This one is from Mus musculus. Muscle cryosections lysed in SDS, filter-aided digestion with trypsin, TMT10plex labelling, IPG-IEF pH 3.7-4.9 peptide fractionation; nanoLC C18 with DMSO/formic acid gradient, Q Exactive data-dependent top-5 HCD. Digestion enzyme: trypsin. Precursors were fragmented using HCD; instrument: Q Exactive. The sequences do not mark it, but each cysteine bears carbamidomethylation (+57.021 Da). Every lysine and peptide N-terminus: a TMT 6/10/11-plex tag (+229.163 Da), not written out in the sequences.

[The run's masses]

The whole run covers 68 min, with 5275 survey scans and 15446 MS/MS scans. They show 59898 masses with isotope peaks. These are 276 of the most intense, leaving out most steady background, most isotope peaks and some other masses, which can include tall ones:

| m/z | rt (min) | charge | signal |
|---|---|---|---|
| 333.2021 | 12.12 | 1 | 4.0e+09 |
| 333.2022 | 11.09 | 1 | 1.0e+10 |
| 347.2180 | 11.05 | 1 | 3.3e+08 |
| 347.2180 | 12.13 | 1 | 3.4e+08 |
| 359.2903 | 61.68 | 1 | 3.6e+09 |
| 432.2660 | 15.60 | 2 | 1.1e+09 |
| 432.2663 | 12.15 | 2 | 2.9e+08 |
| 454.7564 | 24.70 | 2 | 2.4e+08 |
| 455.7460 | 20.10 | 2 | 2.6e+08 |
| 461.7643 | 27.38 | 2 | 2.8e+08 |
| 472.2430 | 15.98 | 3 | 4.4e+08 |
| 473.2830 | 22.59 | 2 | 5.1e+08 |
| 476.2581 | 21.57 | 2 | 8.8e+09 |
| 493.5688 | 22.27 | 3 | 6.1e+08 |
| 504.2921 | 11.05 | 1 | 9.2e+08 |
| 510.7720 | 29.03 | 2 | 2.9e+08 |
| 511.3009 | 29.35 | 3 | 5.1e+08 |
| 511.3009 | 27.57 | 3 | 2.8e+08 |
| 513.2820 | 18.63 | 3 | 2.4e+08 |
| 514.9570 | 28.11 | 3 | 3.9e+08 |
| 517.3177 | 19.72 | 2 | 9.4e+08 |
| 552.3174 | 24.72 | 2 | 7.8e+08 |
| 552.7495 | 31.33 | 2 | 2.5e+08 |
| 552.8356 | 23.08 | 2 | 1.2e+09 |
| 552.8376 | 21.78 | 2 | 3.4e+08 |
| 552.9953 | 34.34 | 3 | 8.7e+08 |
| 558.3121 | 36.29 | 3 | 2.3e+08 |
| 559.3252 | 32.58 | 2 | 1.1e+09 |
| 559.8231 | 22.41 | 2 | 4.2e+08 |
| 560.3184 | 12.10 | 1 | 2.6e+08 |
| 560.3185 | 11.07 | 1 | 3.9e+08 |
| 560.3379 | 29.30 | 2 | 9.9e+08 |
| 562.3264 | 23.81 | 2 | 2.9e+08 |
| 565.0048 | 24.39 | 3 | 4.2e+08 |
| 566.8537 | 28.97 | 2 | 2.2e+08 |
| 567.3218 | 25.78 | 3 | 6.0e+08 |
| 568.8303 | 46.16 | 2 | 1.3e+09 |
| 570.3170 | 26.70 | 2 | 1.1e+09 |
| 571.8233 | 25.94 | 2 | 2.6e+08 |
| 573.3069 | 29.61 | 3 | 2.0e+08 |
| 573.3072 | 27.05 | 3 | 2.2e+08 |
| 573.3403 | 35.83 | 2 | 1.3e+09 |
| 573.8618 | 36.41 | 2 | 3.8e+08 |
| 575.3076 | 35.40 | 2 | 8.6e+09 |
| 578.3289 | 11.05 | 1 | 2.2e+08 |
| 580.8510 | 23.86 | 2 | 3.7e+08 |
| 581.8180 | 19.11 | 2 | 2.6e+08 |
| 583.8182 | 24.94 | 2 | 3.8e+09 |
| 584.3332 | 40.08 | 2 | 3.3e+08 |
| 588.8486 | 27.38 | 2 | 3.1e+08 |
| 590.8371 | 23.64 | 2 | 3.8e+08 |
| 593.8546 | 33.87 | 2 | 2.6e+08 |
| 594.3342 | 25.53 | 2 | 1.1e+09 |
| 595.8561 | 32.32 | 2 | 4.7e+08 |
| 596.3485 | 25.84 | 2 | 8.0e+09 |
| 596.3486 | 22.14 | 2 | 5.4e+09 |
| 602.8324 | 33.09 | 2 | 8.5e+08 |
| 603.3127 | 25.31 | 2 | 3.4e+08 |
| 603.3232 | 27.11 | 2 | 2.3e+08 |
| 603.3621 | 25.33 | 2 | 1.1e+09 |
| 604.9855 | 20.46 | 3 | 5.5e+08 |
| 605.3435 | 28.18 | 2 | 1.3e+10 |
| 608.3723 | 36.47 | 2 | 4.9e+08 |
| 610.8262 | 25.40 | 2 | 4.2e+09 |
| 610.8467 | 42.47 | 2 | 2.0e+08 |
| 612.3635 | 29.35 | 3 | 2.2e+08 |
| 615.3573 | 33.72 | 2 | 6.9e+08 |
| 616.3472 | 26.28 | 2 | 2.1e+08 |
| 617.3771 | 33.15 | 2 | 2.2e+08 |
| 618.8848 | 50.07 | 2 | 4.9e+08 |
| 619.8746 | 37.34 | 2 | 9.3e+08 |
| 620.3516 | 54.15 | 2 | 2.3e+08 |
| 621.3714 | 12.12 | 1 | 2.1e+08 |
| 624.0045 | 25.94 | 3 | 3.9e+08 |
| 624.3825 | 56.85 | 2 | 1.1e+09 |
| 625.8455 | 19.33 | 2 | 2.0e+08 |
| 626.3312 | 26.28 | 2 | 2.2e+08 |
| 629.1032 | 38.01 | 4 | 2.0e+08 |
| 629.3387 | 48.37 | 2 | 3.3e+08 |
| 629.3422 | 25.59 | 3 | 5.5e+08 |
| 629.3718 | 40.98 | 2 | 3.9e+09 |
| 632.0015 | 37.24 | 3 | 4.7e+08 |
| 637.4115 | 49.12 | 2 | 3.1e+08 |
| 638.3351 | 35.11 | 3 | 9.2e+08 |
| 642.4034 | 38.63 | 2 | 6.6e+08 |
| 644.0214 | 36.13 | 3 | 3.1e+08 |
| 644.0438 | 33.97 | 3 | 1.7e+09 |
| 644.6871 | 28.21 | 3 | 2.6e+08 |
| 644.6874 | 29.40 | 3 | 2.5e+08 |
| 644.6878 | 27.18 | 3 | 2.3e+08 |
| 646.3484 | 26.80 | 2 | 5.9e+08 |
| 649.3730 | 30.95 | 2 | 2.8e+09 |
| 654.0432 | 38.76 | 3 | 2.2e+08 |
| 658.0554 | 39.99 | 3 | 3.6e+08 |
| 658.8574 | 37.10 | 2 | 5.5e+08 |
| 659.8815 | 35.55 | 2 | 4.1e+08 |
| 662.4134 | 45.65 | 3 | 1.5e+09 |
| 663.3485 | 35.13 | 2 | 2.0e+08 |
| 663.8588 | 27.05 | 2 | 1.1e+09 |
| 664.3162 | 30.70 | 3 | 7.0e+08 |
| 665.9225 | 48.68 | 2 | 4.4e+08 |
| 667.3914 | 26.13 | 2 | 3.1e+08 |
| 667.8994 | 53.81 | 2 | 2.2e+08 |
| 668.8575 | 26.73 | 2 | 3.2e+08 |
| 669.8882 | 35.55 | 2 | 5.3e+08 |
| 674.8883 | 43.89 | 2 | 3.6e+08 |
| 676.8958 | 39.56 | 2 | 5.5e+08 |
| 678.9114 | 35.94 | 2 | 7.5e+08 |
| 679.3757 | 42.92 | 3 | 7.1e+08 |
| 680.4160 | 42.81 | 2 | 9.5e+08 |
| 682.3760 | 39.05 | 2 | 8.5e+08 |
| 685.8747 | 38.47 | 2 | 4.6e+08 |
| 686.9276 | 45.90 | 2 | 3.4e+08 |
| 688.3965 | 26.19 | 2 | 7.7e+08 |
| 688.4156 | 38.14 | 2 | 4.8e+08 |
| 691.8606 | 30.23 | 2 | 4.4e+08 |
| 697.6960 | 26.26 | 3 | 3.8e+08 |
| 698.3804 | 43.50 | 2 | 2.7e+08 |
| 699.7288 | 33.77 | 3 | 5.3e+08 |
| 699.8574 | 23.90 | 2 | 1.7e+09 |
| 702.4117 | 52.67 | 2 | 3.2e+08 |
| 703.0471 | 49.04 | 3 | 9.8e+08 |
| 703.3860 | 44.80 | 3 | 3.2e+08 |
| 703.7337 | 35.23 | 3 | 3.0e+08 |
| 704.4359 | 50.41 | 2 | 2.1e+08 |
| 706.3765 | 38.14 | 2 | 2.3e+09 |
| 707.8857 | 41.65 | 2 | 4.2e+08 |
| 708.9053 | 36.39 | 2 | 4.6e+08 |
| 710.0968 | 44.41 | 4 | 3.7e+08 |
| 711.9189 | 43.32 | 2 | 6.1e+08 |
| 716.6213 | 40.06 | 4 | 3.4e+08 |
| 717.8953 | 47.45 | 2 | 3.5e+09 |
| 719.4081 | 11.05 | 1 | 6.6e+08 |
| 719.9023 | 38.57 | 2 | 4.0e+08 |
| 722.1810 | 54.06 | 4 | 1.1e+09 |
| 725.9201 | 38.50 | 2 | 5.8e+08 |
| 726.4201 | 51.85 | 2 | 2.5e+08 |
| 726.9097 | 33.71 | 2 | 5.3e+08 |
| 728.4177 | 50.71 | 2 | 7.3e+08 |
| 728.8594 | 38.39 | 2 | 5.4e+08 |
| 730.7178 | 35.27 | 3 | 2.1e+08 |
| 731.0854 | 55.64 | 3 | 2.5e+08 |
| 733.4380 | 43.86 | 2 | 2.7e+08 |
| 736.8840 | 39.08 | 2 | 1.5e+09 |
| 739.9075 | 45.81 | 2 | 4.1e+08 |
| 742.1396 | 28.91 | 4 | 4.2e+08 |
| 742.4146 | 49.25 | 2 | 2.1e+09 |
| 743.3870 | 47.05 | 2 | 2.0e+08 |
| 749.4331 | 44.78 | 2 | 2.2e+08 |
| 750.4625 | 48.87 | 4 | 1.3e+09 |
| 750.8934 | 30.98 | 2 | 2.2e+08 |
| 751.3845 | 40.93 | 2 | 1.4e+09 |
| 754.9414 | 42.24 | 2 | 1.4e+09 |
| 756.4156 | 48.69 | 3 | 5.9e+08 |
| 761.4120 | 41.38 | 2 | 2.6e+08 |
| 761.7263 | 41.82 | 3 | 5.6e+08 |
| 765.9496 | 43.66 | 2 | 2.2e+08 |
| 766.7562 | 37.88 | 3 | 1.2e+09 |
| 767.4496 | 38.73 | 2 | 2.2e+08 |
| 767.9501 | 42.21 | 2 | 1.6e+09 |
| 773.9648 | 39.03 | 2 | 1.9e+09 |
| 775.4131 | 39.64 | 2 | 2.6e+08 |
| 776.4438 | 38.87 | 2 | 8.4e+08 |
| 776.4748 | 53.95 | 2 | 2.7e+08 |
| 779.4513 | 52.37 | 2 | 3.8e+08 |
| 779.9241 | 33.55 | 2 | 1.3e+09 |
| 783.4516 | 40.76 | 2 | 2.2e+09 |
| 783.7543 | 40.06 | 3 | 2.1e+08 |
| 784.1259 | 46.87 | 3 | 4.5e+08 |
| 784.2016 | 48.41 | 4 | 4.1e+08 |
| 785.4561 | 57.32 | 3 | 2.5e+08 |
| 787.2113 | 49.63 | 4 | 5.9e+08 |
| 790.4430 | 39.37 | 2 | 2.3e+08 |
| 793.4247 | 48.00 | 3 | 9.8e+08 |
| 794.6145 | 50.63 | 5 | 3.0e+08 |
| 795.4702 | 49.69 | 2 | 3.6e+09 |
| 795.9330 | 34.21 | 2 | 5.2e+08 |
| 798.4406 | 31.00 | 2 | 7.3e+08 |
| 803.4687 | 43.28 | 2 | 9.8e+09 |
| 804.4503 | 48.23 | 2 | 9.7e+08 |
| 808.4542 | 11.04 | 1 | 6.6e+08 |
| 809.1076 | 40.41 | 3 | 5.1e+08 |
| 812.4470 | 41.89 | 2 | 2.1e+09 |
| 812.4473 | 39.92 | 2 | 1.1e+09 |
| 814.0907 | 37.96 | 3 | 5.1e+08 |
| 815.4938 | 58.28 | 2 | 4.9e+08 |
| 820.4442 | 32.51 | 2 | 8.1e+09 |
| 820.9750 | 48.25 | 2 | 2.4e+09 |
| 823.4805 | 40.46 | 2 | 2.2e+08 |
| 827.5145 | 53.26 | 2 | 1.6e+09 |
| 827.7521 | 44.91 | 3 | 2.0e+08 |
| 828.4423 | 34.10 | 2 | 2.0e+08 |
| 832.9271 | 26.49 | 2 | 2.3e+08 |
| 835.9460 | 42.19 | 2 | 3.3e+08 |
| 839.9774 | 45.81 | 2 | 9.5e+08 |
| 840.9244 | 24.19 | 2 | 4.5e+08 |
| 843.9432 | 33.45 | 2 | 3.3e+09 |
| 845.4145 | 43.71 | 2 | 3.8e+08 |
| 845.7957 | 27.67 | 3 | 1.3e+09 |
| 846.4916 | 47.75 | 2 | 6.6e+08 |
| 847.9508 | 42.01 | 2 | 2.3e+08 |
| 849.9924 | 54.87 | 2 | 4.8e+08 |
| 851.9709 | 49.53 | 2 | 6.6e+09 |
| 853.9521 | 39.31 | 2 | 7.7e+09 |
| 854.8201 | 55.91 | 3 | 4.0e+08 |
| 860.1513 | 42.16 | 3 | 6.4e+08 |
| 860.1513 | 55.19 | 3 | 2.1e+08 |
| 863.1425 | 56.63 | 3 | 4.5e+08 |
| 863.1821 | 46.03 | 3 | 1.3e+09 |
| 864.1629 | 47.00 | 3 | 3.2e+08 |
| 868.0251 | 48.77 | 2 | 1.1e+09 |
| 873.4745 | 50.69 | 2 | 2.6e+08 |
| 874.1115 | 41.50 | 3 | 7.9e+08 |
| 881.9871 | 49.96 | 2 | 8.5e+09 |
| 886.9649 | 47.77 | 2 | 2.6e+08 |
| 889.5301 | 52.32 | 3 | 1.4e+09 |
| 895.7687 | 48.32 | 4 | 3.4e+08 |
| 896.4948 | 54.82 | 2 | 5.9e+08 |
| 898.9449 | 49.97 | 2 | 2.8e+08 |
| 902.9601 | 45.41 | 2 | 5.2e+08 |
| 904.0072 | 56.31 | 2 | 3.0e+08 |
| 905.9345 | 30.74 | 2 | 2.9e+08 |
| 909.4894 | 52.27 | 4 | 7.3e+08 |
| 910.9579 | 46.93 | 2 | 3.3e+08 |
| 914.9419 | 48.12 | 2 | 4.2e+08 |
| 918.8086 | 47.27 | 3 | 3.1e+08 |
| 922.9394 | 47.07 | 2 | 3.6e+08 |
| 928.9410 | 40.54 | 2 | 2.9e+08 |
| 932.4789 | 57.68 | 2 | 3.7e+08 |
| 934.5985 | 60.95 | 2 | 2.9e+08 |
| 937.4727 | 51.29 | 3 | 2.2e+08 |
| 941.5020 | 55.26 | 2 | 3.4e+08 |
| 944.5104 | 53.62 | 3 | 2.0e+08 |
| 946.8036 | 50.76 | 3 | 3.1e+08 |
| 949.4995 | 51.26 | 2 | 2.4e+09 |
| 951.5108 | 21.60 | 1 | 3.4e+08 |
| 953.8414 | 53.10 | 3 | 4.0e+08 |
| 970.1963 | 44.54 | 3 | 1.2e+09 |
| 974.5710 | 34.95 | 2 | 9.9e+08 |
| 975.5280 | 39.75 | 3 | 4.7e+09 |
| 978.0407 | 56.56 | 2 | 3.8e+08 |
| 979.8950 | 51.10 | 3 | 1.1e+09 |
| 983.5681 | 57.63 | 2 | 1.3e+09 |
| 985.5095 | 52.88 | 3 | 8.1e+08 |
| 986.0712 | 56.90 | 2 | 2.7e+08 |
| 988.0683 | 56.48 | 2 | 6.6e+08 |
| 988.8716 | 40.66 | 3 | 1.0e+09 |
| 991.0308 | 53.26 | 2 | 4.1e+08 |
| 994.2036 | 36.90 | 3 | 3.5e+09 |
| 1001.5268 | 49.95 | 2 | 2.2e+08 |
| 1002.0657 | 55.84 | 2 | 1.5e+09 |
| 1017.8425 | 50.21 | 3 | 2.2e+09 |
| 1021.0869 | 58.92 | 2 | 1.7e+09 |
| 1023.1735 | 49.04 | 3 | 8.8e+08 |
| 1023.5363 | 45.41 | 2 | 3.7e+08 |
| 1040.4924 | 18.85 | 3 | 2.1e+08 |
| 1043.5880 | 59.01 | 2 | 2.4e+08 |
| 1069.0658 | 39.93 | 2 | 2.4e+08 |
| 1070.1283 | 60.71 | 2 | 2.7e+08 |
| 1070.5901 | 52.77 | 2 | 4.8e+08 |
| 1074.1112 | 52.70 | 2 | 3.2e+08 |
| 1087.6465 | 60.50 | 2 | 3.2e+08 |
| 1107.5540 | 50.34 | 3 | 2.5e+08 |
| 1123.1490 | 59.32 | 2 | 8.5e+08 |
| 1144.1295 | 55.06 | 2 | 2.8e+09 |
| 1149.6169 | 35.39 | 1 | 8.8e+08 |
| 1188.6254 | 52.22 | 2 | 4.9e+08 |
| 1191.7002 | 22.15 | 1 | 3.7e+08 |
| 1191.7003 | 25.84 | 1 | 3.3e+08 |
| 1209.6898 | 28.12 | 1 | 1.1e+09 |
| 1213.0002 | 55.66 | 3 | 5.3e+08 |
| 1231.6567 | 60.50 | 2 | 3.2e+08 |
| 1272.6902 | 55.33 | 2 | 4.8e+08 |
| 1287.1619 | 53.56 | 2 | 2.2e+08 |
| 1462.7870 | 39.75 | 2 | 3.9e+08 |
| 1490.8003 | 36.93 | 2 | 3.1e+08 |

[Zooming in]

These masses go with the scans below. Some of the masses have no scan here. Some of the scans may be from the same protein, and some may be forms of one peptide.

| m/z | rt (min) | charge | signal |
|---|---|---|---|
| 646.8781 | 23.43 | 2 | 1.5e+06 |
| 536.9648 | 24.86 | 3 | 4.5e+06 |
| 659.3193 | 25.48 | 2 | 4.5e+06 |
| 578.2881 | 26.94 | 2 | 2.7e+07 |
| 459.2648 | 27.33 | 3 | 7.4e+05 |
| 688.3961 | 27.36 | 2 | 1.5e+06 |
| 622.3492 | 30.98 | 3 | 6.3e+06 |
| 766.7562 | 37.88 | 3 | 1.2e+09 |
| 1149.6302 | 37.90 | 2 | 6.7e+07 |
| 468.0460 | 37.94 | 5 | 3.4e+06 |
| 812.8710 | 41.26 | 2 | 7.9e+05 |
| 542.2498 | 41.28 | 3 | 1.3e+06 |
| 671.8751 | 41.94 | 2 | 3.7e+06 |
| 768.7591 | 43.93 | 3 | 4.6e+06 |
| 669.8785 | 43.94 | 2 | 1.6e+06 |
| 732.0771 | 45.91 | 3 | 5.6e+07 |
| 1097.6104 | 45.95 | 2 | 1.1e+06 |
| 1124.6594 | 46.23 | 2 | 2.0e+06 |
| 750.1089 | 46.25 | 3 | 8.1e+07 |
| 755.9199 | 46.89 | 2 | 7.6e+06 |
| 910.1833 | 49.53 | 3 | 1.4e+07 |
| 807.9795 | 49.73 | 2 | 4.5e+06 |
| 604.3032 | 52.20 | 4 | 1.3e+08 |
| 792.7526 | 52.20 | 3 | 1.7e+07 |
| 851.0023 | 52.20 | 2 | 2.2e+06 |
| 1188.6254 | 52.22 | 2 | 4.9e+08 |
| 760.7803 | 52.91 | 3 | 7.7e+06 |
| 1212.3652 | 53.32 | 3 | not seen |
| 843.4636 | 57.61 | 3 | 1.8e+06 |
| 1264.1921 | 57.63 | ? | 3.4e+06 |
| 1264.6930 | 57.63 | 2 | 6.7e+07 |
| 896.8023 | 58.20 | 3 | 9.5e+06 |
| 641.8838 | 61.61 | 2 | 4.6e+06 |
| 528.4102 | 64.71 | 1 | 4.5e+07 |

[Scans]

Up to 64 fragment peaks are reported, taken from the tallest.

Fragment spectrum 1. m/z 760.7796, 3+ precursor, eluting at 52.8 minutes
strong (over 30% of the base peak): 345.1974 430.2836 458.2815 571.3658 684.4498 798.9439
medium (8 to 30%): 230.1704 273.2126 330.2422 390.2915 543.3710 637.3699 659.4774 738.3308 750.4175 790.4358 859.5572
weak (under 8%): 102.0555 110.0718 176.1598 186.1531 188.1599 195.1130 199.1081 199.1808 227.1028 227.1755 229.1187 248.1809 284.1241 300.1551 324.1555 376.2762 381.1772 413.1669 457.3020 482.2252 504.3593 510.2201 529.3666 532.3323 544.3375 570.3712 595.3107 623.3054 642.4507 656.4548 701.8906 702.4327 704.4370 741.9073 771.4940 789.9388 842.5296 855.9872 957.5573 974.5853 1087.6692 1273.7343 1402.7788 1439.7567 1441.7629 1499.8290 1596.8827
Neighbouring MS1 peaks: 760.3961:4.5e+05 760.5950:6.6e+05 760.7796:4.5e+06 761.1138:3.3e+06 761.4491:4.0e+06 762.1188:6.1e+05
Top candidate: DILIPPEGELDAELR(me)K [0.90]
From: Titin (Ttn, A2ASS6)
Peak labels: 376.2762 (y1+); 659.4774 (y3+); 330.2422 (y3++); 859.5572 (y5+); 430.2836 (y5++); 974.5853 (y6+); 1087.6692 (y7+); 544.3375 (y7++); 1273.7343 (y9+); 637.3699 (y9++); 1402.7788 (y10+); 701.8906 (y10++); 1499.8290 (y11+); 750.4175 (y11++); 1596.8827 (y12+); 798.9439 (y12++); 345.1974 (b1+); 458.2815 (b2+); 571.3658 (b3+); 684.4498 (b4+); 529.3666 (y2-NH3+); 642.4507 (y3-NH3+); 771.4940 (y4-NH3+); 842.5296 (y5-NH3+); 957.5573 (y6-NH3+); 741.9073 (y11-NH3++); 789.9388 (y12-H2O++); 790.4358 (y12-NH3++); 543.3710 (a3+); 656.4548 (a4+); 195.1130 (internal PP); 199.1081 (internal PE-CO); 199.1808 (internal IL-CO); 227.1028 (internal PE); 227.1755 (internal IL); 229.1187 (internal LD); 284.1241 (internal PEG); 300.1551 (internal GEL); 324.1555 (internal PPE); 381.1772 (internal PPEG); 413.1669 (internal PEGE); 510.2201 (internal PPEGE); 623.3054 (internal PPEGEL); 102.0555 (Imm-E); 230.1704 (tag ion)

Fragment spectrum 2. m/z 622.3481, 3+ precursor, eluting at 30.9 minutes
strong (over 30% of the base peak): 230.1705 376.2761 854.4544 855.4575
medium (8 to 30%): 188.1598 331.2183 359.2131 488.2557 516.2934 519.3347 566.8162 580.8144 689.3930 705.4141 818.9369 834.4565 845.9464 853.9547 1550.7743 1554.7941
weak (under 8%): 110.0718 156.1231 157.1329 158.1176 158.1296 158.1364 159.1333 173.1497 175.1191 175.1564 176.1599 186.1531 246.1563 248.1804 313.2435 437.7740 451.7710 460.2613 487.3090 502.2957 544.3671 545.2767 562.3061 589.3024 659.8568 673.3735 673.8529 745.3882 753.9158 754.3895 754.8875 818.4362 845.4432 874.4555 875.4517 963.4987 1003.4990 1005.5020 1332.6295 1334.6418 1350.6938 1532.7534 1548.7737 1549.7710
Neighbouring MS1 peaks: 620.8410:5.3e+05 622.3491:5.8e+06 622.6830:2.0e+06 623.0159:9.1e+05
Top candidate: EEGKEEWE(me)K [0.90]
From: Titin (Ttn, A2ASS6)
Peak labels: 376.2761 (y1+); 519.3347 (y2+); 705.4141 (y3+); 834.4565 (y4+); 963.4987 (y5+); 689.3930 (y7++); 753.9158 (y8++); 359.2131 (b1+); 488.2557 (b2+); 545.2767 (b3+); 451.7710 (b4++); 516.2934 (b5++); 580.8144 (b6++); 673.8529 (b7++); 745.3882 (b8++); 331.2183 (a1+); 460.2613 (a2+); 673.3735 (internal EGKE); 230.1705 (tag ion)

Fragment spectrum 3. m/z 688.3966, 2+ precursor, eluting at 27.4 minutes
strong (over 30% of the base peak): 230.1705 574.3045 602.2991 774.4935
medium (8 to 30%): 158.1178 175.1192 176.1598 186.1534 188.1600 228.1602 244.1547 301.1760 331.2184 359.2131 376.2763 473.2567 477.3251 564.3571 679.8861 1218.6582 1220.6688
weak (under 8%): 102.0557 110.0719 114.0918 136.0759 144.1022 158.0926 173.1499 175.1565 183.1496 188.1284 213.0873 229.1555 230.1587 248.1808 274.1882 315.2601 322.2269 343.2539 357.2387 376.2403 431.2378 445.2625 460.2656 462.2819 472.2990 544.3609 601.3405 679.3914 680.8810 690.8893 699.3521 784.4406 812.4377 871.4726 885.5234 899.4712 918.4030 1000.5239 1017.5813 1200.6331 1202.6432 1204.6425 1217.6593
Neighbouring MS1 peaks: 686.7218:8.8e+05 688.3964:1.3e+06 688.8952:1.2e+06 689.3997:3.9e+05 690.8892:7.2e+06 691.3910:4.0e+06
Top candidate: ENEPLSTK [0.99]
From: Titin (Ttn, A2ASS6)
Peak labels: 376.2763 (y1+); 477.3251 (y2+); 564.3571 (y3+); 774.4935 (y5+); 1017.5813 (y7+); 359.2131 (b1+); 473.2567 (b2+); 602.2991 (b3+); 699.3521 (b4+); 812.4377 (b5+); 899.4712 (b6+); 1000.5239 (b7+); 885.5234 (y6-H2O+); 331.2184 (a1+); 445.2625 (a2+); 574.3045 (a3+); 784.4406 (a5+); 871.4726 (a6+); 679.3914 (p-H2O++); 679.8861 (p-NH3++); 102.0557 (Imm-E); 230.1705 (tag ion)

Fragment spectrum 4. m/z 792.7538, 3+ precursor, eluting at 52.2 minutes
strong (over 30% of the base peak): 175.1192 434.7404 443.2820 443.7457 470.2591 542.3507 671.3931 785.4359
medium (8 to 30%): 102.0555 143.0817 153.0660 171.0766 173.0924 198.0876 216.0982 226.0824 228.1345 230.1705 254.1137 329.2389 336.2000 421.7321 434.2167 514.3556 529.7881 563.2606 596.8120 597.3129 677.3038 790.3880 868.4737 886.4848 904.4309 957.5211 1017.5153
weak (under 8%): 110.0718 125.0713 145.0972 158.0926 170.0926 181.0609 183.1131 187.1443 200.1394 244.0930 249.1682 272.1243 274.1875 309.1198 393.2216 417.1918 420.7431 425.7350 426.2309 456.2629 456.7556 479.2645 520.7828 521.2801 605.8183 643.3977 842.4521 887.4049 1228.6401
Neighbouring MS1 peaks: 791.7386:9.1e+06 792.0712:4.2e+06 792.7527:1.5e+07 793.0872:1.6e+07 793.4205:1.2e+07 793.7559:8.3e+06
Top candidate: VNVENTATSTILNINECVR [0.99]
From: Titin (Ttn, A2ASS6)
Peak labels: 175.1192 (y1+); 274.1875 (y2+); 434.2167 (y3+); 563.2606 (y4+); 677.3038 (y5+); 790.3880 (y6+); 904.4309 (y7+); 1017.5153 (y8+); 329.2389 (b1+); 443.2820 (b2+); 542.3507 (b3+); 671.3931 (b4+); 785.4359 (b5+); 886.4848 (b6+); 957.5211 (b7+); 158.0926 (y1-NH3+); 417.1918 (y3-NH3+); 887.4049 (y7-NH3+); 868.4737 (b6-H2O+); 1228.6401 (b10-H2O+); 514.3556 (a3+); 643.3977 (a4+); 145.0972 (internal TA-CO); 173.0924 (internal TA); 198.0876 (internal NT-H2O); 200.1394 (internal LN-CO); 216.0982 (internal NT); 226.0824 (internal EN-H2O); 228.1345 (internal LN); 244.0930 (internal EN); 102.0555 (Imm-E); 230.1705 (tag ion)

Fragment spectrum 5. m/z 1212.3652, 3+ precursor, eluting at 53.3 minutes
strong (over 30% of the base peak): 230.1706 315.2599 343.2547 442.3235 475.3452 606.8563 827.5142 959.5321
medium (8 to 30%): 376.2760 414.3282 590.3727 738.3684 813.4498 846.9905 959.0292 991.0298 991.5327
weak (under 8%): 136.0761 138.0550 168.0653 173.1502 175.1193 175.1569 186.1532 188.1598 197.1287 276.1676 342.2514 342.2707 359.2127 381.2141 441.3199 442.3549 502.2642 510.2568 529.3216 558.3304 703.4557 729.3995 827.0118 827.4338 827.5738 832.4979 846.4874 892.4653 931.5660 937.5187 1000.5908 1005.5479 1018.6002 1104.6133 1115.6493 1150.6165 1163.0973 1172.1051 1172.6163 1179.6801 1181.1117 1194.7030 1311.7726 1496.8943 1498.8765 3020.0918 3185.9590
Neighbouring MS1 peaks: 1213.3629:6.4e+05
Top candidate: GLGLPDTTIPIECQEKLVPPSVELDVK [0.90]
From: Titin (Ttn, A2ASS6)
Peak labels: 376.2760 (y1+); 475.3452 (y2+); 590.3727 (y3+); 703.4557 (y4+); 832.4979 (y5+); 931.5660 (y6+); 1018.6002 (y7+); 1115.6493 (y8+); 558.3304 (y8++); 606.8563 (y9++); 1311.7726 (y10+); 1194.7030 (b10+); 1000.5908 (y7-H2O+); 230.1706 (tag ion)

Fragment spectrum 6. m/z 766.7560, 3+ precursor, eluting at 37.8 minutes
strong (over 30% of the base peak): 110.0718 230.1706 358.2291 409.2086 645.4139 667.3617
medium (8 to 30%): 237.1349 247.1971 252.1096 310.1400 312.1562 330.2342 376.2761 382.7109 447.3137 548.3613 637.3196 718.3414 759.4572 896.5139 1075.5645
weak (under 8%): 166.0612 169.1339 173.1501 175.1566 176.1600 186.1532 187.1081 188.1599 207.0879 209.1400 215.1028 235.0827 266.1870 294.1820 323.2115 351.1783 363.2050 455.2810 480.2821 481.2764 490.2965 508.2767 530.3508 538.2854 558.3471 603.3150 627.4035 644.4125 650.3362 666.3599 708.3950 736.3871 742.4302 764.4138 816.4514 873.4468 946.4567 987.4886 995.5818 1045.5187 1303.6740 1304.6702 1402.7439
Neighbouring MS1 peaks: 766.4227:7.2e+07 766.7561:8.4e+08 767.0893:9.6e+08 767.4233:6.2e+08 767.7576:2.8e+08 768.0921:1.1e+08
Top candidate: QPPDPPVDVEVHNPTAK [0.99]
From: Titin (Ttn, A2ASS6)
Peak labels: 376.2761 (y1+); 447.3137 (y2+); 548.3613 (y3+); 645.4139 (y4+); 323.2115 (y4++); 759.4572 (y5+); 896.5139 (y6+); 995.5818 (y7+); 816.4514 (y13++); 358.2291 (b1+); 455.2810 (b2+); 667.3617 (b4+); 764.4138 (b5+); 1075.5645 (b8+); 1303.6740 (b10+); 1402.7439 (b11+); 530.3508 (y3-H2O+); 627.4035 (y4-H2O+); 742.4302 (y5-NH3+); 650.3362 (b4-NH3+); 330.2342 (a1+); 187.1081 (internal VD-CO); 209.1400 (internal VH-CO); 215.1028 (internal VD); 237.1349 (internal VH); 252.1096 (internal HN); 294.1820 (internal PPV); 310.1400 (internal PPD); 312.1562 (internal PVD); 351.1783 (internal VHN); 409.2086 (internal DPPV); 508.2767 (internal PPVDV); 603.3150 (internal PPDPPV); 637.3196 (internal PPVDVE); 110.0718 (Imm-H); 230.1706 (tag ion); 1304.6702 (b10+ 13C)

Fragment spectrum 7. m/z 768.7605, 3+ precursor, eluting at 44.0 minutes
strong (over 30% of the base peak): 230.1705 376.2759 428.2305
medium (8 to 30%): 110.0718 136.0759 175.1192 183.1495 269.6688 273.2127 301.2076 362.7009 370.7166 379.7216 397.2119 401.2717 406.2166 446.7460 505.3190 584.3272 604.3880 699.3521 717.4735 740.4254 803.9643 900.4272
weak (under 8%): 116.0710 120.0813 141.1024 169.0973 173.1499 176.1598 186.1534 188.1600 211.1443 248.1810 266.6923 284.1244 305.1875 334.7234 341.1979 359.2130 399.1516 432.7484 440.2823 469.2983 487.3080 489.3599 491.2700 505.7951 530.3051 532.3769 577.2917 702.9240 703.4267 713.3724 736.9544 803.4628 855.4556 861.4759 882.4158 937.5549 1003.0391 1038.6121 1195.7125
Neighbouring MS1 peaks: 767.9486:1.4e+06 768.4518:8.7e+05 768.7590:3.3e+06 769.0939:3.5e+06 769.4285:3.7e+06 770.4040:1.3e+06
Top candidate: APADDGGSPITGYLVEKR [0.90]
From: Titin (Ttn, A2ASS6)
Peak labels: 175.1192 (y1+); 532.3769 (y2+); 266.6923 (y2++); 702.9240 (y10++); 803.4628 (y13++); 301.2076 (b1+); 469.2983 (b3+); 584.3272 (b4+); 699.3521 (b5+); 900.4272 (b8+); 882.4158 (b8-H2O+); 273.2127 (a1+); 284.1244 (internal PAD); 399.1516 (internal PADD); 136.0759 (Imm-Y); 230.1705 (tag ion); 803.9643 (y13++ 13C)

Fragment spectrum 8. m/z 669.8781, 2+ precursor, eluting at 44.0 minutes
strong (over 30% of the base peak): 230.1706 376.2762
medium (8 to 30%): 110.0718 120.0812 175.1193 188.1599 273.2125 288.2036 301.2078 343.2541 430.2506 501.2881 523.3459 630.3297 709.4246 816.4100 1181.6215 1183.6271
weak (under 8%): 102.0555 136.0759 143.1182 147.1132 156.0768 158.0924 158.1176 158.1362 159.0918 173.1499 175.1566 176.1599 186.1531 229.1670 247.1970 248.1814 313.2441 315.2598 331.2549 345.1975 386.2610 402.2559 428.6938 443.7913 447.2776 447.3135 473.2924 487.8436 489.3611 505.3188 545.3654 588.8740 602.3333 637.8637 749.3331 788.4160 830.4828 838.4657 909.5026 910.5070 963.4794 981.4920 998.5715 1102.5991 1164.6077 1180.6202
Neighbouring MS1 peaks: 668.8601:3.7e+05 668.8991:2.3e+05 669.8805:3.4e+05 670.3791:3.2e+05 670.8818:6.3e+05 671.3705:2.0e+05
Top candidate: AEAEWFK [0.99]
From: Titin (Ttn, A2ASS6)
Peak labels: 376.2762 (y1+); 523.3459 (y2+); 709.4246 (y3+); 838.4657 (y4+); 909.5026 (y5+); 301.2078 (b1+); 430.2506 (b2+); 501.2881 (b3+); 630.3297 (b4+); 816.4100 (b5+); 963.4794 (b6+); 273.2125 (a1+); 402.2559 (a2+); 473.2924 (a3+); 602.3333 (a4+); 788.4160 (a5+); 102.0555 (Imm-E); 120.0812 (Imm-F); 159.0918 (Imm-W); 230.1706 (tag ion); 910.5070 (y5+ 13C)

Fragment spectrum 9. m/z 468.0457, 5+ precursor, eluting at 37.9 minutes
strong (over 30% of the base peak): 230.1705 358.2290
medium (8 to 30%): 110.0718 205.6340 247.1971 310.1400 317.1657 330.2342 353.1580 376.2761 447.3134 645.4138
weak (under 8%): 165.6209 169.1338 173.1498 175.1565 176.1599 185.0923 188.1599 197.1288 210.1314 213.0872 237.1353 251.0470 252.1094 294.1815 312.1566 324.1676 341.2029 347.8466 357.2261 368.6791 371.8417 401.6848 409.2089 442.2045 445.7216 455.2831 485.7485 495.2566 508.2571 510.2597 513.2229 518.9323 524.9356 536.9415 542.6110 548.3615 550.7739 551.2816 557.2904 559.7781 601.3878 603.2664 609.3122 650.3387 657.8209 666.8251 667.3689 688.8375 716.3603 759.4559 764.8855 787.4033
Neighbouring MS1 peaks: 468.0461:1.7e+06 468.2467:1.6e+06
Compared with scan 6, the neutral mass is about 37.95 Da heavier. The peaks in common include that scan's b1+, b2+, y1+, y2+, y3+, y4+ and y5+.
Top candidate: QPPDPPVDVEVHNPTAK, carrying a calcium ion in place of two protons (+37.947 Da) at an undetermined site [0.90]
From: Titin (Ttn, A2ASS6)
Peak labels: 376.2761 (y1+); 447.3134 (y2+); 548.3615 (y3+); 645.4138 (y4+); 759.4559 (y5+); 688.8375 (y10++); 524.9356 (y12+++); 557.2904 (y13+++); 358.2290 (b1+); 455.2831 (b2+); 650.3387 (b4-NH3+); 330.2342 (a1+); 169.1338 (internal PV-CO); 185.0923 (internal PD-CO); 197.1288 (internal PV); 213.0872 (internal PD); 237.1353 (internal VH); 252.1094 (internal HN); 294.1815 (internal PPV); 310.1400 (internal PPD); 312.1566 (internal PVD); 409.2089 (internal DPPV); 110.0718 (Imm-H); 230.1705 (tag ion)

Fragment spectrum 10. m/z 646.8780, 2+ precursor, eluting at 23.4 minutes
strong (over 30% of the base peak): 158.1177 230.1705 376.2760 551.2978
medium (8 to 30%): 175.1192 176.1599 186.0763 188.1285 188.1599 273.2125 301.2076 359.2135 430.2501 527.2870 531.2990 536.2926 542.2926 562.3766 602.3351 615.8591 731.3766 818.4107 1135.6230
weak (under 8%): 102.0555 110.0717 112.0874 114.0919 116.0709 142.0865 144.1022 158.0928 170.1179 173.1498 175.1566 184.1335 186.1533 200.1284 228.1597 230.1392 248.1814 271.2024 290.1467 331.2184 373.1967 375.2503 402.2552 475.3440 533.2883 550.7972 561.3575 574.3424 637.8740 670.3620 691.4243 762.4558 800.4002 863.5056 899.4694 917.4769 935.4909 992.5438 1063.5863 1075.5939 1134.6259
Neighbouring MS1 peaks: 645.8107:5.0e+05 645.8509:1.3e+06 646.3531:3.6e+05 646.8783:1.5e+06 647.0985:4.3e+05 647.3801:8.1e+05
Top candidate: AETAESVK [0.99]
From: Titin (Ttn, A2ASS6)
Peak labels: 376.2760 (y1+); 475.3440 (y2+); 562.3766 (y3+); 691.4243 (y4+); 762.4558 (y5+); 863.5056 (y6+); 992.5438 (y7+); 301.2076 (b1+); 430.2501 (b2+); 531.2990 (b3+); 602.3351 (b4+); 731.3766 (b5+); 818.4107 (b6+); 917.4769 (b7+); 800.4002 (b6-H2O+); 899.4694 (b7-H2O+); 273.2125 (a1+); 402.2552 (a2+); 574.3424 (a4+); 637.8740 (p-H2O++); 102.0555 (Imm-E); 230.1705 (tag ion)

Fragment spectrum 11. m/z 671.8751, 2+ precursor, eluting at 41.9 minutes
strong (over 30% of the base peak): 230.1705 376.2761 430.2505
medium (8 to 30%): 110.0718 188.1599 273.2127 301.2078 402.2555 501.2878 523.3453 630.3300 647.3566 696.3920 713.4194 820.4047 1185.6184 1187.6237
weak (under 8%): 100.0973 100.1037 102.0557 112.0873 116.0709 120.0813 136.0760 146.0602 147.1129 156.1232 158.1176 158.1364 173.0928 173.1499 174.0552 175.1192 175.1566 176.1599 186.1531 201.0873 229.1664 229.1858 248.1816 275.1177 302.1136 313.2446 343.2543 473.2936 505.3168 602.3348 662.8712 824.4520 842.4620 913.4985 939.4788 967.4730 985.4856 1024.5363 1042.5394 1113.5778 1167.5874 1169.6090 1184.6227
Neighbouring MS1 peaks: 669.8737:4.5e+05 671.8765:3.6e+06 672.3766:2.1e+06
Relative to scan 8, the neutral mass is about 3.99 Da heavier. Recurring here: that scan's b1+, b2+, b3+, b4+, y1+ and y2+. Moved by the same mass: that scan's b5+ to 820.4047, b6+ to 967.4730, y3+ to 713.4194, y4+ to 842.4620, y5+ to 913.4985.
Top candidate: AEAEW(kyn)FK [0.90]
From: Titin (Ttn, A2ASS6)
Peak labels: 376.2761 (y1+); 523.3453 (y2+); 713.4194 (y3+); 842.4620 (y4+); 913.4985 (y5+); 1042.5394 (y6+); 301.2078 (b1+); 430.2505 (b2+); 501.2878 (b3+); 630.3300 (b4+); 820.4047 (b5+); 967.4730 (b6+); 696.3920 (y3-NH3+); 824.4520 (y4-H2O+); 1024.5363 (y6-H2O+); 273.2127 (a1+); 402.2555 (a2+); 473.2936 (a3+); 602.3348 (a4+); 939.4788 (a6+); 662.8712 (p-H2O++); 173.0928 (internal EA-CO); 201.0873 (internal EA); 102.0557 (Imm-E); 120.0813 (Imm-F); 230.1705 (tag ion)

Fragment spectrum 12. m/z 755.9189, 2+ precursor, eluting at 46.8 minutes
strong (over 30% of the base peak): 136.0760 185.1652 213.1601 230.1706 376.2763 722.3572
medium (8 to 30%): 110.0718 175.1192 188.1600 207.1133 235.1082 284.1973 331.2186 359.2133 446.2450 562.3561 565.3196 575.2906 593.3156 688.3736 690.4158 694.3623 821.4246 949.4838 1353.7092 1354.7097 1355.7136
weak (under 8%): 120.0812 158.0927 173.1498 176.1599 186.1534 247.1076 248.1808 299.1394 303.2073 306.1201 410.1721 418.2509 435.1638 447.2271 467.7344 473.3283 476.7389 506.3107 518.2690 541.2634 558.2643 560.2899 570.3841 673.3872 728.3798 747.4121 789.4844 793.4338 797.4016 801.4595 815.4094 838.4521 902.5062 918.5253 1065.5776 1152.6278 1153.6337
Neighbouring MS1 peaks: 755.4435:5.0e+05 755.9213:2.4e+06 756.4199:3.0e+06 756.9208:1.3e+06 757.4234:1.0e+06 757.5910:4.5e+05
Top candidate: ESFEVQWK [0.99]
From: Titin (Ttn, A2ASS6)
Peak labels: 376.2763 (y1+); 562.3561 (y2+); 690.4158 (y3+); 789.4844 (y4+); 918.5253 (y5+); 1152.6278 (y7+); 359.2133 (b1+); 446.2450 (b2+); 593.3156 (b3+); 722.3572 (b4+); 821.4246 (b5+); 949.4838 (b6+); 673.3872 (y3-NH3+); 331.2186 (a1+); 418.2509 (a2+); 565.3196 (a3+); 694.3623 (a4+); 793.4338 (a5+); 747.4121 (p-NH3++); 120.0812 (Imm-F); 230.1706 (tag ion); 1153.6337 (y7+ 13C)

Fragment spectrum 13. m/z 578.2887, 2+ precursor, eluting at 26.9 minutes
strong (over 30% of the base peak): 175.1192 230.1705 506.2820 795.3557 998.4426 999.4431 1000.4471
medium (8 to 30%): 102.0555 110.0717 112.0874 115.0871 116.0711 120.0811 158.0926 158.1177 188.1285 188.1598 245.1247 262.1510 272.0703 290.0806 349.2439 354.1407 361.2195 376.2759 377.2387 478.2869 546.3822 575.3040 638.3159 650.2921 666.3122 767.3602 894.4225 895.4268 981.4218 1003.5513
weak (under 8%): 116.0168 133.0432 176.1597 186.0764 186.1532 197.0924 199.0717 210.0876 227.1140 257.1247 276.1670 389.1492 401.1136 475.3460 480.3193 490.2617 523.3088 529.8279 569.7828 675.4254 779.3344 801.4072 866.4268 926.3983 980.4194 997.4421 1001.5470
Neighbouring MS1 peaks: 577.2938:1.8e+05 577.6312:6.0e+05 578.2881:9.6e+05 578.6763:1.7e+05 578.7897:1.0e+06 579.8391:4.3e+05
Top candidate: FECEVSR [0.99]
From: Titin (Ttn, A2ASS6)
Peak labels: 175.1192 (y1+); 262.1510 (y2+); 361.2195 (y3+); 490.2617 (y4+); 650.2921 (y5+); 779.3344 (y6+); 377.2387 (b1+); 506.2820 (b2+); 666.3122 (b3+); 795.3557 (b4+); 894.4225 (b5+); 158.0926 (y1-NH3+); 245.1247 (y2-NH3+); 349.2439 (a1+); 478.2869 (a2+); 638.3159 (a3+); 767.3602 (a4+); 866.4268 (a5+); 389.1492 (internal CEV); 102.0555 (Imm-E); 112.0874 (Imm-R-NH3); 120.0811 (Imm-F); 133.0432 (Imm-C(cam)); 230.1705 (tag ion)

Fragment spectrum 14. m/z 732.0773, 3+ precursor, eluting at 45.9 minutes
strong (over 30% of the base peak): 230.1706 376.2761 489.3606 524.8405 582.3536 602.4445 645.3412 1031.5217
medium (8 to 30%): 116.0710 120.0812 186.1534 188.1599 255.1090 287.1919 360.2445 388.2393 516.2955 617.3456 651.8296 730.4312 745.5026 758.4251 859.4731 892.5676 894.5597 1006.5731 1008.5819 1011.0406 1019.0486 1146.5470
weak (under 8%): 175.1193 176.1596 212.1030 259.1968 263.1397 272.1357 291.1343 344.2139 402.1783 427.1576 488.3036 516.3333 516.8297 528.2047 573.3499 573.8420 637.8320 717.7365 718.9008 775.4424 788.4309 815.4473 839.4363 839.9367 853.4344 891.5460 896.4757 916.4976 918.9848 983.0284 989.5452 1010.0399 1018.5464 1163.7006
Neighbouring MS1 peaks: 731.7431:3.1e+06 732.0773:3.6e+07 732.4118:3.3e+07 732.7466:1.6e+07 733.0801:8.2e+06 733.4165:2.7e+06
Top candidate: GTQEITGDDRFE(me)LIK [0.90]
From: Titin (Ttn, A2ASS6)
Peak labels: 376.2761 (y1+); 489.3606 (y2+); 602.4445 (y3+); 745.5026 (y4+); 892.5676 (y5+); 524.8405 (y6++); 1163.7006 (y7+); 582.3536 (y7++); 718.9008 (y10++); 775.4424 (y11++); 287.1919 (b1+); 388.2393 (b2+); 516.2955 (b3+); 645.3412 (b4+); 758.4251 (b5+); 859.4731 (b6+); 916.4976 (b7+); 1031.5217 (b8+); 1146.5470 (b9+); 651.8296 (b10++); 853.4344 (b13++); 573.3499 (y7-H2O++); 573.8420 (y7-NH3++); 259.1968 (a1+); 360.2445 (a2+); 488.3036 (a3+); 617.3456 (a4+); 730.4312 (a5+); 263.1397 (internal FE(me)-CO); 272.1357 (internal DR); 291.1343 (internal FE(me)); 120.0812 (Imm-F); 230.1706 (tag ion)

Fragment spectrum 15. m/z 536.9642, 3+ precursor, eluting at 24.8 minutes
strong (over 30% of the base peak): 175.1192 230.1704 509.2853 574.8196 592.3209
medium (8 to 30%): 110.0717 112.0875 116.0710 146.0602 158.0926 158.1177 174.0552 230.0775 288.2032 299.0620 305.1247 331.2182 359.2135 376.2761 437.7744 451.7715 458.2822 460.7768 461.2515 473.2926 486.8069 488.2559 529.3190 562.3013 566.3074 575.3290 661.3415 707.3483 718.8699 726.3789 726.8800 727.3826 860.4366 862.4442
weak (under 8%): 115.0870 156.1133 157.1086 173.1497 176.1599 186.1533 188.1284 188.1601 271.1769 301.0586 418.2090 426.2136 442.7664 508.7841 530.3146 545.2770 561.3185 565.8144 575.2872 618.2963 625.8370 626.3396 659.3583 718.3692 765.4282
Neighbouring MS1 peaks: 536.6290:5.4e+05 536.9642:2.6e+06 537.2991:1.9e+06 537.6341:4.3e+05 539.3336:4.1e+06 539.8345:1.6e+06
Top candidate: EEGKDNW(kyn)IR [0.90]
From: Titin (Ttn, A2ASS6)
Peak labels: 175.1192 (y1+); 288.2032 (y2+); 592.3209 (y4+); 707.3483 (y5+); 561.3185 (y7++); 625.8370 (y8++); 359.2135 (b1+); 488.2559 (b2+); 545.2770 (b3+); 451.7715 (b4++); 509.2853 (b5++); 566.3074 (b6++); 661.3415 (b7++); 157.1086 (y1-H2O+); 158.0926 (y1-NH3+); 271.1769 (y2-NH3+); 461.2515 (y3-NH3+); 442.7664 (b4-H2O++); 331.2182 (a1+); 230.0775 (internal DN); 305.1247 (internal NW(kyn)); 418.2090 (internal NW(kyn)I); 473.2926 (internal KD); 530.3146 (internal GKD); 659.3583 (internal EGKD); 112.0875 (Imm-R-NH3); 230.1704 (tag ion); 626.3396 (y8++ 13C)

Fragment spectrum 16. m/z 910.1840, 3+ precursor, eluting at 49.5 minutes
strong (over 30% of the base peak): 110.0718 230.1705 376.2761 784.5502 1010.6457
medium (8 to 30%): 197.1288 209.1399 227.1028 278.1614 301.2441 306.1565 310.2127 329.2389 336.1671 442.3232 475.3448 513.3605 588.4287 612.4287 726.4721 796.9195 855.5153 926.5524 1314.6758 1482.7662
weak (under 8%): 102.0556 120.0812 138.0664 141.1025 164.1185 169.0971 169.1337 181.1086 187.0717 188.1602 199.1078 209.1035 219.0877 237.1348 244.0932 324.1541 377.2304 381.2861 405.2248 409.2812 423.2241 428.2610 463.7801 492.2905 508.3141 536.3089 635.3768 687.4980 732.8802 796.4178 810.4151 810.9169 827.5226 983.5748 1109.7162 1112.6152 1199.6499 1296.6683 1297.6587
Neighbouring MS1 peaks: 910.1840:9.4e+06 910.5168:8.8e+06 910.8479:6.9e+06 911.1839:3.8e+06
Top candidate: VLAVNEAGESDPAHVPEPVLVK [0.99]
From: Titin (Ttn, A2ASS6)
Peak labels: 376.2761 (y1+); 475.3448 (y2+); 588.4287 (y3+); 687.4980 (y4+); 784.5502 (y5+); 1010.6457 (y7+); 1109.7162 (y8+); 329.2389 (b1+); 442.3232 (b2+); 513.3605 (b3+); 612.4287 (b4+); 726.4721 (b5+); 855.5153 (b6+); 926.5524 (b7+); 983.5748 (b8+); 1112.6152 (b9+); 1199.6499 (b10+); 1314.6758 (b11+); 1482.7662 (b13+); 810.4151 (b14++); 1296.6683 (b11-H2O+); 1297.6587 (b11-NH3+); 301.2441 (a1+); 827.5226 (a6+); 141.1025 (internal PA-CO); 169.0971 (internal PA); 169.1337 (internal VP-CO); 181.1086 (internal AH-CO); 187.0717 (internal GE); 197.1288 (internal VP); 199.1078 (internal PE-CO); 209.1035 (internal AH); 209.1399 (internal HV-CO); 227.1028 (internal PE); 237.1348 (internal HV); 244.0932 (internal NE); 306.1565 (internal PAH); 310.2127 (internal PVL); 324.1541 (internal PEP); 405.2248 (internal PAHV); 409.2812 (internal PVLV); 423.2241 (internal VPEP); 536.3089 (internal PEPVL); 635.3768 (internal PEPVLV); 102.0556 (Imm-E); 110.0718 (Imm-H); 230.1705 (tag ion); 810.9169 (b14++ 13C)

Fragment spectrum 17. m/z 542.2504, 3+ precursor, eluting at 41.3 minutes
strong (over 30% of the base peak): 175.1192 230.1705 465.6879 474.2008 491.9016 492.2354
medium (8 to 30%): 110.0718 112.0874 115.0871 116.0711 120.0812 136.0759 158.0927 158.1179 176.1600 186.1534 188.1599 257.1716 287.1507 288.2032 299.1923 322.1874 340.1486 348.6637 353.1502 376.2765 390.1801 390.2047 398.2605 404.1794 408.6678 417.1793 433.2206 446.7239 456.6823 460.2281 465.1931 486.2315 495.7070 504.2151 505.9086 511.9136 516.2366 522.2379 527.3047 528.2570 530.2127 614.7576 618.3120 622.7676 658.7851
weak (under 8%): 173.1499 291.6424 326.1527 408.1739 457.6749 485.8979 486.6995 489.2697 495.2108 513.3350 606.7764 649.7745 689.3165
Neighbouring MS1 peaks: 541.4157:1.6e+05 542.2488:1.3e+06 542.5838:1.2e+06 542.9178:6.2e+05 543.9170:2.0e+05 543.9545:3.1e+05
Top candidate: CVENQIYEFR with a calcium ion in place of two protons (+37.947 Da); the site is not settled [0.90]
From: Titin (Ttn, A2ASS6)
Peak labels: 175.1192 (y1+); 322.1874 (y2+); 504.2151 (y7++); 390.2047 (b1+); 489.2697 (b2+); 618.3120 (b3+); 158.0927 (y1-NH3+); 495.2108 (y7-H2O++); 495.7070 (y7-NH3++); 112.0874 (Imm-R-NH3); 120.0812 (Imm-F); 136.0759 (Imm-Y); 230.1705 (tag ion)

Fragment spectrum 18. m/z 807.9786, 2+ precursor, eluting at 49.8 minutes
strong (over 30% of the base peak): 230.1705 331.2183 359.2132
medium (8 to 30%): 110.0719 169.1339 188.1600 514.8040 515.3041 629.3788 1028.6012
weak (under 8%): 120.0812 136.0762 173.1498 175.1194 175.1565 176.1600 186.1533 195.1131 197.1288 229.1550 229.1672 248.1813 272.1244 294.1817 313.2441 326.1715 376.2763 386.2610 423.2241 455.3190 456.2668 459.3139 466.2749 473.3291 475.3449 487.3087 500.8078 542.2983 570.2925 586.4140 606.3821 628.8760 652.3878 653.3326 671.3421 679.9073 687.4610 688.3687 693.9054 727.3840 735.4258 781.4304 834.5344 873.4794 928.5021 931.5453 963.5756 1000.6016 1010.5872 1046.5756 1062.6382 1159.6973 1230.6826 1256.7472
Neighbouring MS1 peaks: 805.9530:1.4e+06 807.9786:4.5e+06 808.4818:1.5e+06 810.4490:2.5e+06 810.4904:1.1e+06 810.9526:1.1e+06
Top candidate: EPPVEFTKPL [0.99]
From: Titin (Ttn, A2ASS6)
Peak labels: 229.1550 (y2+); 586.4140 (y3+); 687.4610 (y4+); 834.5344 (y5+); 963.5756 (y6+); 1062.6382 (y7+); 1159.6973 (y8+); 1256.7472 (y9+); 628.8760 (y9++); 359.2132 (b1+); 456.2668 (b2+); 652.3878 (b4+); 781.4304 (b5+); 928.5021 (b6+); 693.9054 (b8++); 331.2183 (a1+); 294.1817 (internal PPV); 326.1715 (internal PVE); 423.2241 (internal PPVE); 570.2925 (internal PPVEF); 606.3821 (internal FTK); 671.3421 (internal PPVEFT); 735.4258 (internal EFTK); 931.5453 (internal PVEFTK); 120.0812 (Imm-F); 230.1705 (tag ion); 629.3788 (y9++ 13C)

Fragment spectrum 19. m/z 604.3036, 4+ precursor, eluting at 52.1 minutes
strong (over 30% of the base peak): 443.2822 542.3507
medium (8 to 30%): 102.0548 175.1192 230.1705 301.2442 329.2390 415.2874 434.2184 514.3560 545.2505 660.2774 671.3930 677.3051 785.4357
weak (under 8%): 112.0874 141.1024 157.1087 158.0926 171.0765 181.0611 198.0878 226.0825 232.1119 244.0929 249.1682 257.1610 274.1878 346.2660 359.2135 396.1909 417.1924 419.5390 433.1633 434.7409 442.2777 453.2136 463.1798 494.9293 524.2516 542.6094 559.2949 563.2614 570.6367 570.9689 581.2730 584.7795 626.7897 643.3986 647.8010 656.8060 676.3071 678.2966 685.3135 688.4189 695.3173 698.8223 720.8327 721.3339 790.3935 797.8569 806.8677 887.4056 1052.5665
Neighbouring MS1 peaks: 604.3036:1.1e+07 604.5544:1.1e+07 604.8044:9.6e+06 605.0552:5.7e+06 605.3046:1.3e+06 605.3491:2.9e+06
Top candidate: not identified

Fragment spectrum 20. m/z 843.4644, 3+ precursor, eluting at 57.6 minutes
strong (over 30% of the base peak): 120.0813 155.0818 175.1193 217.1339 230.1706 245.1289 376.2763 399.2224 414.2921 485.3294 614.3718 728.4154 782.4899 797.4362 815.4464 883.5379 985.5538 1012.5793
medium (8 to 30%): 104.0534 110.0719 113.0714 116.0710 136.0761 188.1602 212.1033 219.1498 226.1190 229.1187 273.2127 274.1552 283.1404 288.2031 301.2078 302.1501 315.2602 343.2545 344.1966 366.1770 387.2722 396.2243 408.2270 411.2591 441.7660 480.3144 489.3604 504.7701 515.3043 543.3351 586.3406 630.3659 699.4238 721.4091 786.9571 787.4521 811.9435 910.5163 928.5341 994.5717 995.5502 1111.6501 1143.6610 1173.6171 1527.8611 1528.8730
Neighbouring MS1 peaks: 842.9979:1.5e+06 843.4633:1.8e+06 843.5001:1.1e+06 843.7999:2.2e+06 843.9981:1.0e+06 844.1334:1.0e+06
Top candidate: IAAENSIGMGPFVETPNALVIR [0.99]
From: Titin (Ttn, A2ASS6)
Peak labels: 175.1193 (y1+); 288.2031 (y2+); 387.2722 (y3+); 782.4899 (y7+); 883.5379 (y8+); 1012.5793 (y9+); 1111.6501 (y10+); 343.2545 (b1+); 414.2921 (b2+); 485.3294 (b3+); 614.3718 (b4+); 728.4154 (b5+); 815.4464 (b6+); 928.5341 (b7+); 985.5538 (b8+); 1173.6171 (b10+); 994.5717 (y9-H2O+); 995.5502 (y9-NH3+); 797.4362 (b6-H2O+); 910.5163 (b7-H2O+); 315.2602 (a1+); 787.4521 (a6+); 155.0818 (internal GP); 212.1033 (internal PN); 217.1339 (internal PF-CO); 229.1187 (internal VE); 245.1289 (internal PF); 283.1404 (internal PNA); 302.1501 (internal GPF); 344.1966 (internal PFV); 396.2243 (internal PNAL); 104.0534 (Imm-M); 120.0813 (Imm-F); 230.1706 (tag ion)

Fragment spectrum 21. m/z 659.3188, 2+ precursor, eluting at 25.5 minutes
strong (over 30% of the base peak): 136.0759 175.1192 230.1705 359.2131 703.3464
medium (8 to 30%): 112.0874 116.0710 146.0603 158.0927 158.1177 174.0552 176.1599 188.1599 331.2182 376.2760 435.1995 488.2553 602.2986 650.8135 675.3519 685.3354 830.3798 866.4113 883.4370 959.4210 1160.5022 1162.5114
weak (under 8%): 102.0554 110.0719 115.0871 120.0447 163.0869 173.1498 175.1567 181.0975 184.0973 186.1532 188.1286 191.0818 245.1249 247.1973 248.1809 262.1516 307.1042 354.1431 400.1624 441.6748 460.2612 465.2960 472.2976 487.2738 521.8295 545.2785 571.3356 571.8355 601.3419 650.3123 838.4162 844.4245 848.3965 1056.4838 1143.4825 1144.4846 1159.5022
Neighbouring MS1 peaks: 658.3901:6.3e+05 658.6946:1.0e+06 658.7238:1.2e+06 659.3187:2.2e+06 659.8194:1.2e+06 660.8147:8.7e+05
Top candidate: EEGGTYW(kyn)SR [0.90]
From: Titin (Ttn, A2ASS6)
Peak labels: 175.1192 (y1+); 262.1516 (y2+); 830.3798 (y7+); 959.4210 (y8+); 359.2131 (b1+); 488.2553 (b2+); 545.2785 (b3+); 602.2986 (b4+); 703.3464 (b5+); 866.4113 (b6+); 1056.4838 (b7+); 158.0927 (y1-NH3+); 245.1249 (y2-NH3+); 435.1995 (y3-NH3+); 685.3354 (b5-H2O+); 848.3965 (b6-H2O+); 331.2182 (a1+); 460.2612 (a2+); 675.3519 (a5+); 838.4162 (a6+); 650.3123 (p-H2O++); 354.1431 (internal YW(kyn)); 102.0554 (Imm-E); 112.0874 (Imm-R-NH3); 136.0759 (Imm-Y); 230.1705 (tag ion); 650.8135 (p-H2O++ 13C)

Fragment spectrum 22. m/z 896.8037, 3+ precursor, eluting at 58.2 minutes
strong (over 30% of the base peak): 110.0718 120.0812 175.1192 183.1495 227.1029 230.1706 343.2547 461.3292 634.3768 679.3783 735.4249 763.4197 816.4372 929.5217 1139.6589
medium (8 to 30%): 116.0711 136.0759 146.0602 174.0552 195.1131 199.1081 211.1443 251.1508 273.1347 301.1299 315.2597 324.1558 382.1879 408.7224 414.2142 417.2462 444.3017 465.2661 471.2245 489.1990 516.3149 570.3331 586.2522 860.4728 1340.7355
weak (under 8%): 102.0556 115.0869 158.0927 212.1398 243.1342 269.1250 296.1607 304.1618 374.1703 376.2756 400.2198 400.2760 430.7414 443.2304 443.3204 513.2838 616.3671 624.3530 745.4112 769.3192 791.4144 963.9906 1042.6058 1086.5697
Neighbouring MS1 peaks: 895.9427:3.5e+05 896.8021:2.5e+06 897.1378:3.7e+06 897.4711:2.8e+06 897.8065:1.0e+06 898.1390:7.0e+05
Top candidate: LTW(kyn)EPPEFDGGSPILHYVLER [0.90]
From: Titin (Ttn, A2ASS6)
Peak labels: 175.1192 (y1+); 304.1618 (y2+); 417.2462 (y3+); 516.3149 (y4+); 679.3783 (y5+); 816.4372 (y6+); 408.7224 (y6++); 929.5217 (y7+); 465.2661 (y7++); 1042.6058 (y8+); 1139.6589 (y9+); 570.3331 (y9++); 1340.7355 (y12+); 343.2547 (b1+); 444.3017 (b2+); 634.3768 (b3+); 763.4197 (b4+); 860.4728 (b5+); 1086.5697 (b7+); 158.0927 (y1-NH3+); 400.2198 (y3-NH3+); 616.3671 (b3-H2O+); 745.4112 (b4-H2O+); 315.2597 (a1+); 735.4249 (a4+); 183.1495 (internal PI-CO); 195.1131 (internal PP); 199.1081 (internal EP-CO); 211.1443 (internal PI); 227.1029 (internal EP); 243.1342 (internal LE); 251.1508 (internal LH); 273.1347 (internal HY-CO); 301.1299 (internal HY); 324.1558 (internal EPP); 374.1703 (internal PEF); 414.2142 (internal LHY); 471.2245 (internal PPEF); 489.1990 (internal PEFD); 513.2838 (internal LHYV); 586.2522 (internal PPEFD); 624.3530 (internal PILHY); 102.0556 (Imm-E); 110.0718 (Imm-H); 120.0812 (Imm-F); 136.0759 (Imm-Y); 230.1706 (tag ion)

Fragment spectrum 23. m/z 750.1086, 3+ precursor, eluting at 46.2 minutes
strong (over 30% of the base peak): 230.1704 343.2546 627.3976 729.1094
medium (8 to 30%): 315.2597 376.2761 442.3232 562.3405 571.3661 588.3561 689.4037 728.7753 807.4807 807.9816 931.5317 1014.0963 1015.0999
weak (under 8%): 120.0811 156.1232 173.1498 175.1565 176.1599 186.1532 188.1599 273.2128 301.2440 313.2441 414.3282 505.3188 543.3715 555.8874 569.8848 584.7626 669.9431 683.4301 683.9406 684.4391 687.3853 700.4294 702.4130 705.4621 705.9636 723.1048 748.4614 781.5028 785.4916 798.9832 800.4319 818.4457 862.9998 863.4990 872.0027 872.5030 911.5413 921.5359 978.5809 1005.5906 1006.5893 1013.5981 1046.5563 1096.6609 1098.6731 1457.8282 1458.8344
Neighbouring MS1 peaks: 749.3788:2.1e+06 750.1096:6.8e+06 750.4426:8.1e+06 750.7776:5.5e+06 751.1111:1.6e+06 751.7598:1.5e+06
Top candidate: IVEPLKDIETM(ox)EK [0.99]
From: Titin (Ttn, A2ASS6)
Peak labels: 376.2761 (y1+); 505.3188 (y2+); 343.2546 (b1+); 442.3232 (b2+); 571.3661 (b3+); 781.5028 (b5+); 569.8848 (b6++); 627.3976 (b7++); 683.9406 (b8++); 748.4614 (b9++); 798.9832 (b10++); 872.5030 (b11++); 588.3561 (y3-CH4SO+); 689.4037 (y4-CH4SO+); 818.4457 (y5-CH4SO+); 931.5317 (y6-CH4SO+); 1046.5563 (y7-CH4SO+); 863.4990 (b11-H2O++); 315.2597 (a1+); 414.3282 (a2+); 543.3715 (a3+); 728.7753 (p-CH4SO+++); 683.4301 (internal PLKD); 230.1704 (tag ion); 684.4391 (b8++ 13C); 729.1094 (p-CH4SO+++ 13C)

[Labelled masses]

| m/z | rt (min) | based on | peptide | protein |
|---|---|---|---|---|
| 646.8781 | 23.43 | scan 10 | AETAESVK | Ttn |
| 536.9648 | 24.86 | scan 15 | EEGKDNW(kyn)IR | Ttn |
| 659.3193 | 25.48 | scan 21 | EEGGTYW(kyn)SR | Ttn |
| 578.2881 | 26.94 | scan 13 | FECEVSR | Ttn |
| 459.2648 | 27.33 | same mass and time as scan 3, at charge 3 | ENEPLSTK | Ttn |
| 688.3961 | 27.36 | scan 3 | ENEPLSTK | Ttn |
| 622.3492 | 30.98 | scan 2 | EEGKEEWE(me)K | Ttn |
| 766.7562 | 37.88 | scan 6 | QPPDPPVDVEVHNPTAK | Ttn |
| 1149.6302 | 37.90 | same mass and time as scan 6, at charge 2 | QPPDPPVDVEVHNPTAK | Ttn |
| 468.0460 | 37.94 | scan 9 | QPPDPPVDVEVHNPTAK plus a calcium ion in place of two protons (+37.947 Da), site not determined | Ttn |
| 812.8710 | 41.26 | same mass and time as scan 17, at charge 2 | CVENQIYEFR and a calcium ion in place of two protons (+37.947 Da), position not fixed by the fragments | Ttn |
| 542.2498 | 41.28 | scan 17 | CVENQIYEFR, carrying a calcium ion in place of two protons (+37.947 Da) at an undetermined site | Ttn |
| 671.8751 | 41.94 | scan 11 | AEAEW(kyn)FK | Ttn |
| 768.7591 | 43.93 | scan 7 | APADDGGSPITGYLVEKR | Ttn |
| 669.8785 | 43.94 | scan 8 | AEAEWFK | Ttn |
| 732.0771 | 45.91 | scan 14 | GTQEITGDDRFE(me)LIK | Ttn |
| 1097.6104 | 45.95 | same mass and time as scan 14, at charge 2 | GTQEITGDDRFE(me)LIK | Ttn |
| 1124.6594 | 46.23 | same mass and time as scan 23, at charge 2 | IVEPLKDIETM(ox)EK | Ttn |
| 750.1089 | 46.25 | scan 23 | IVEPLKDIETM(ox)EK | Ttn |
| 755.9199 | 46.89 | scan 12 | ESFEVQWK | Ttn |
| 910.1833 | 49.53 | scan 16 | VLAVNEAGESDPAHVPEPVLVK | Ttn |
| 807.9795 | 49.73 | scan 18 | EPPVEFTKPL | Ttn |
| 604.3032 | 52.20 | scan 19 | unknown | - |
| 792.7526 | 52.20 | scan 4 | VNVENTATSTILNINECVR | Ttn |
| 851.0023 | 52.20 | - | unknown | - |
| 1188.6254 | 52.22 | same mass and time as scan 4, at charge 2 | VNVENTATSTILNINECVR | Ttn |
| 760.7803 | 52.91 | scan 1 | DILIPPEGELDAELR(me)K | Ttn |
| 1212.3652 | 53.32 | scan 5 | GLGLPDTTIPIECQEKLVPPSVELDVK | Ttn |
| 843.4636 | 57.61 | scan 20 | IAAENSIGMGPFVETPNALVIR | Ttn |
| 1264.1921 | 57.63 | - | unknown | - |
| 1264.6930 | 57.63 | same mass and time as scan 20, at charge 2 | IAAENSIGMGPFVETPNALVIR | Ttn |
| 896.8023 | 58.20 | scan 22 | LTW(kyn)EPPEFDGGSPILHYVLER | Ttn |
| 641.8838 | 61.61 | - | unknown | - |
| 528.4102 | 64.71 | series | likely an ethoxylated polymer, in a series with steps of C2H4O | - |

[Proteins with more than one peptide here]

- Scans 1, 2, 3, 4, 5, 6, 7, 8, 9, 10, 11, 12, 13, 14, 15, 16, 17, 18, 20, 21, 22 and 23: 20 peptides of Titin (Ttn, A2ASS6). These scans cover residues 13648-13654, 13664-13678, 14071-14080, 14367-14374, 14525-14537, 14818-14832, 15121-15129, 16287-16307, 16367-16383, 17428-17436, 18250-18258, 18479-18500, 18978-18999, 19278-19304, 19954-19963, 21299-21316, 21475-21490, 22901-22919 and 23826-23833 of its 35213 residues.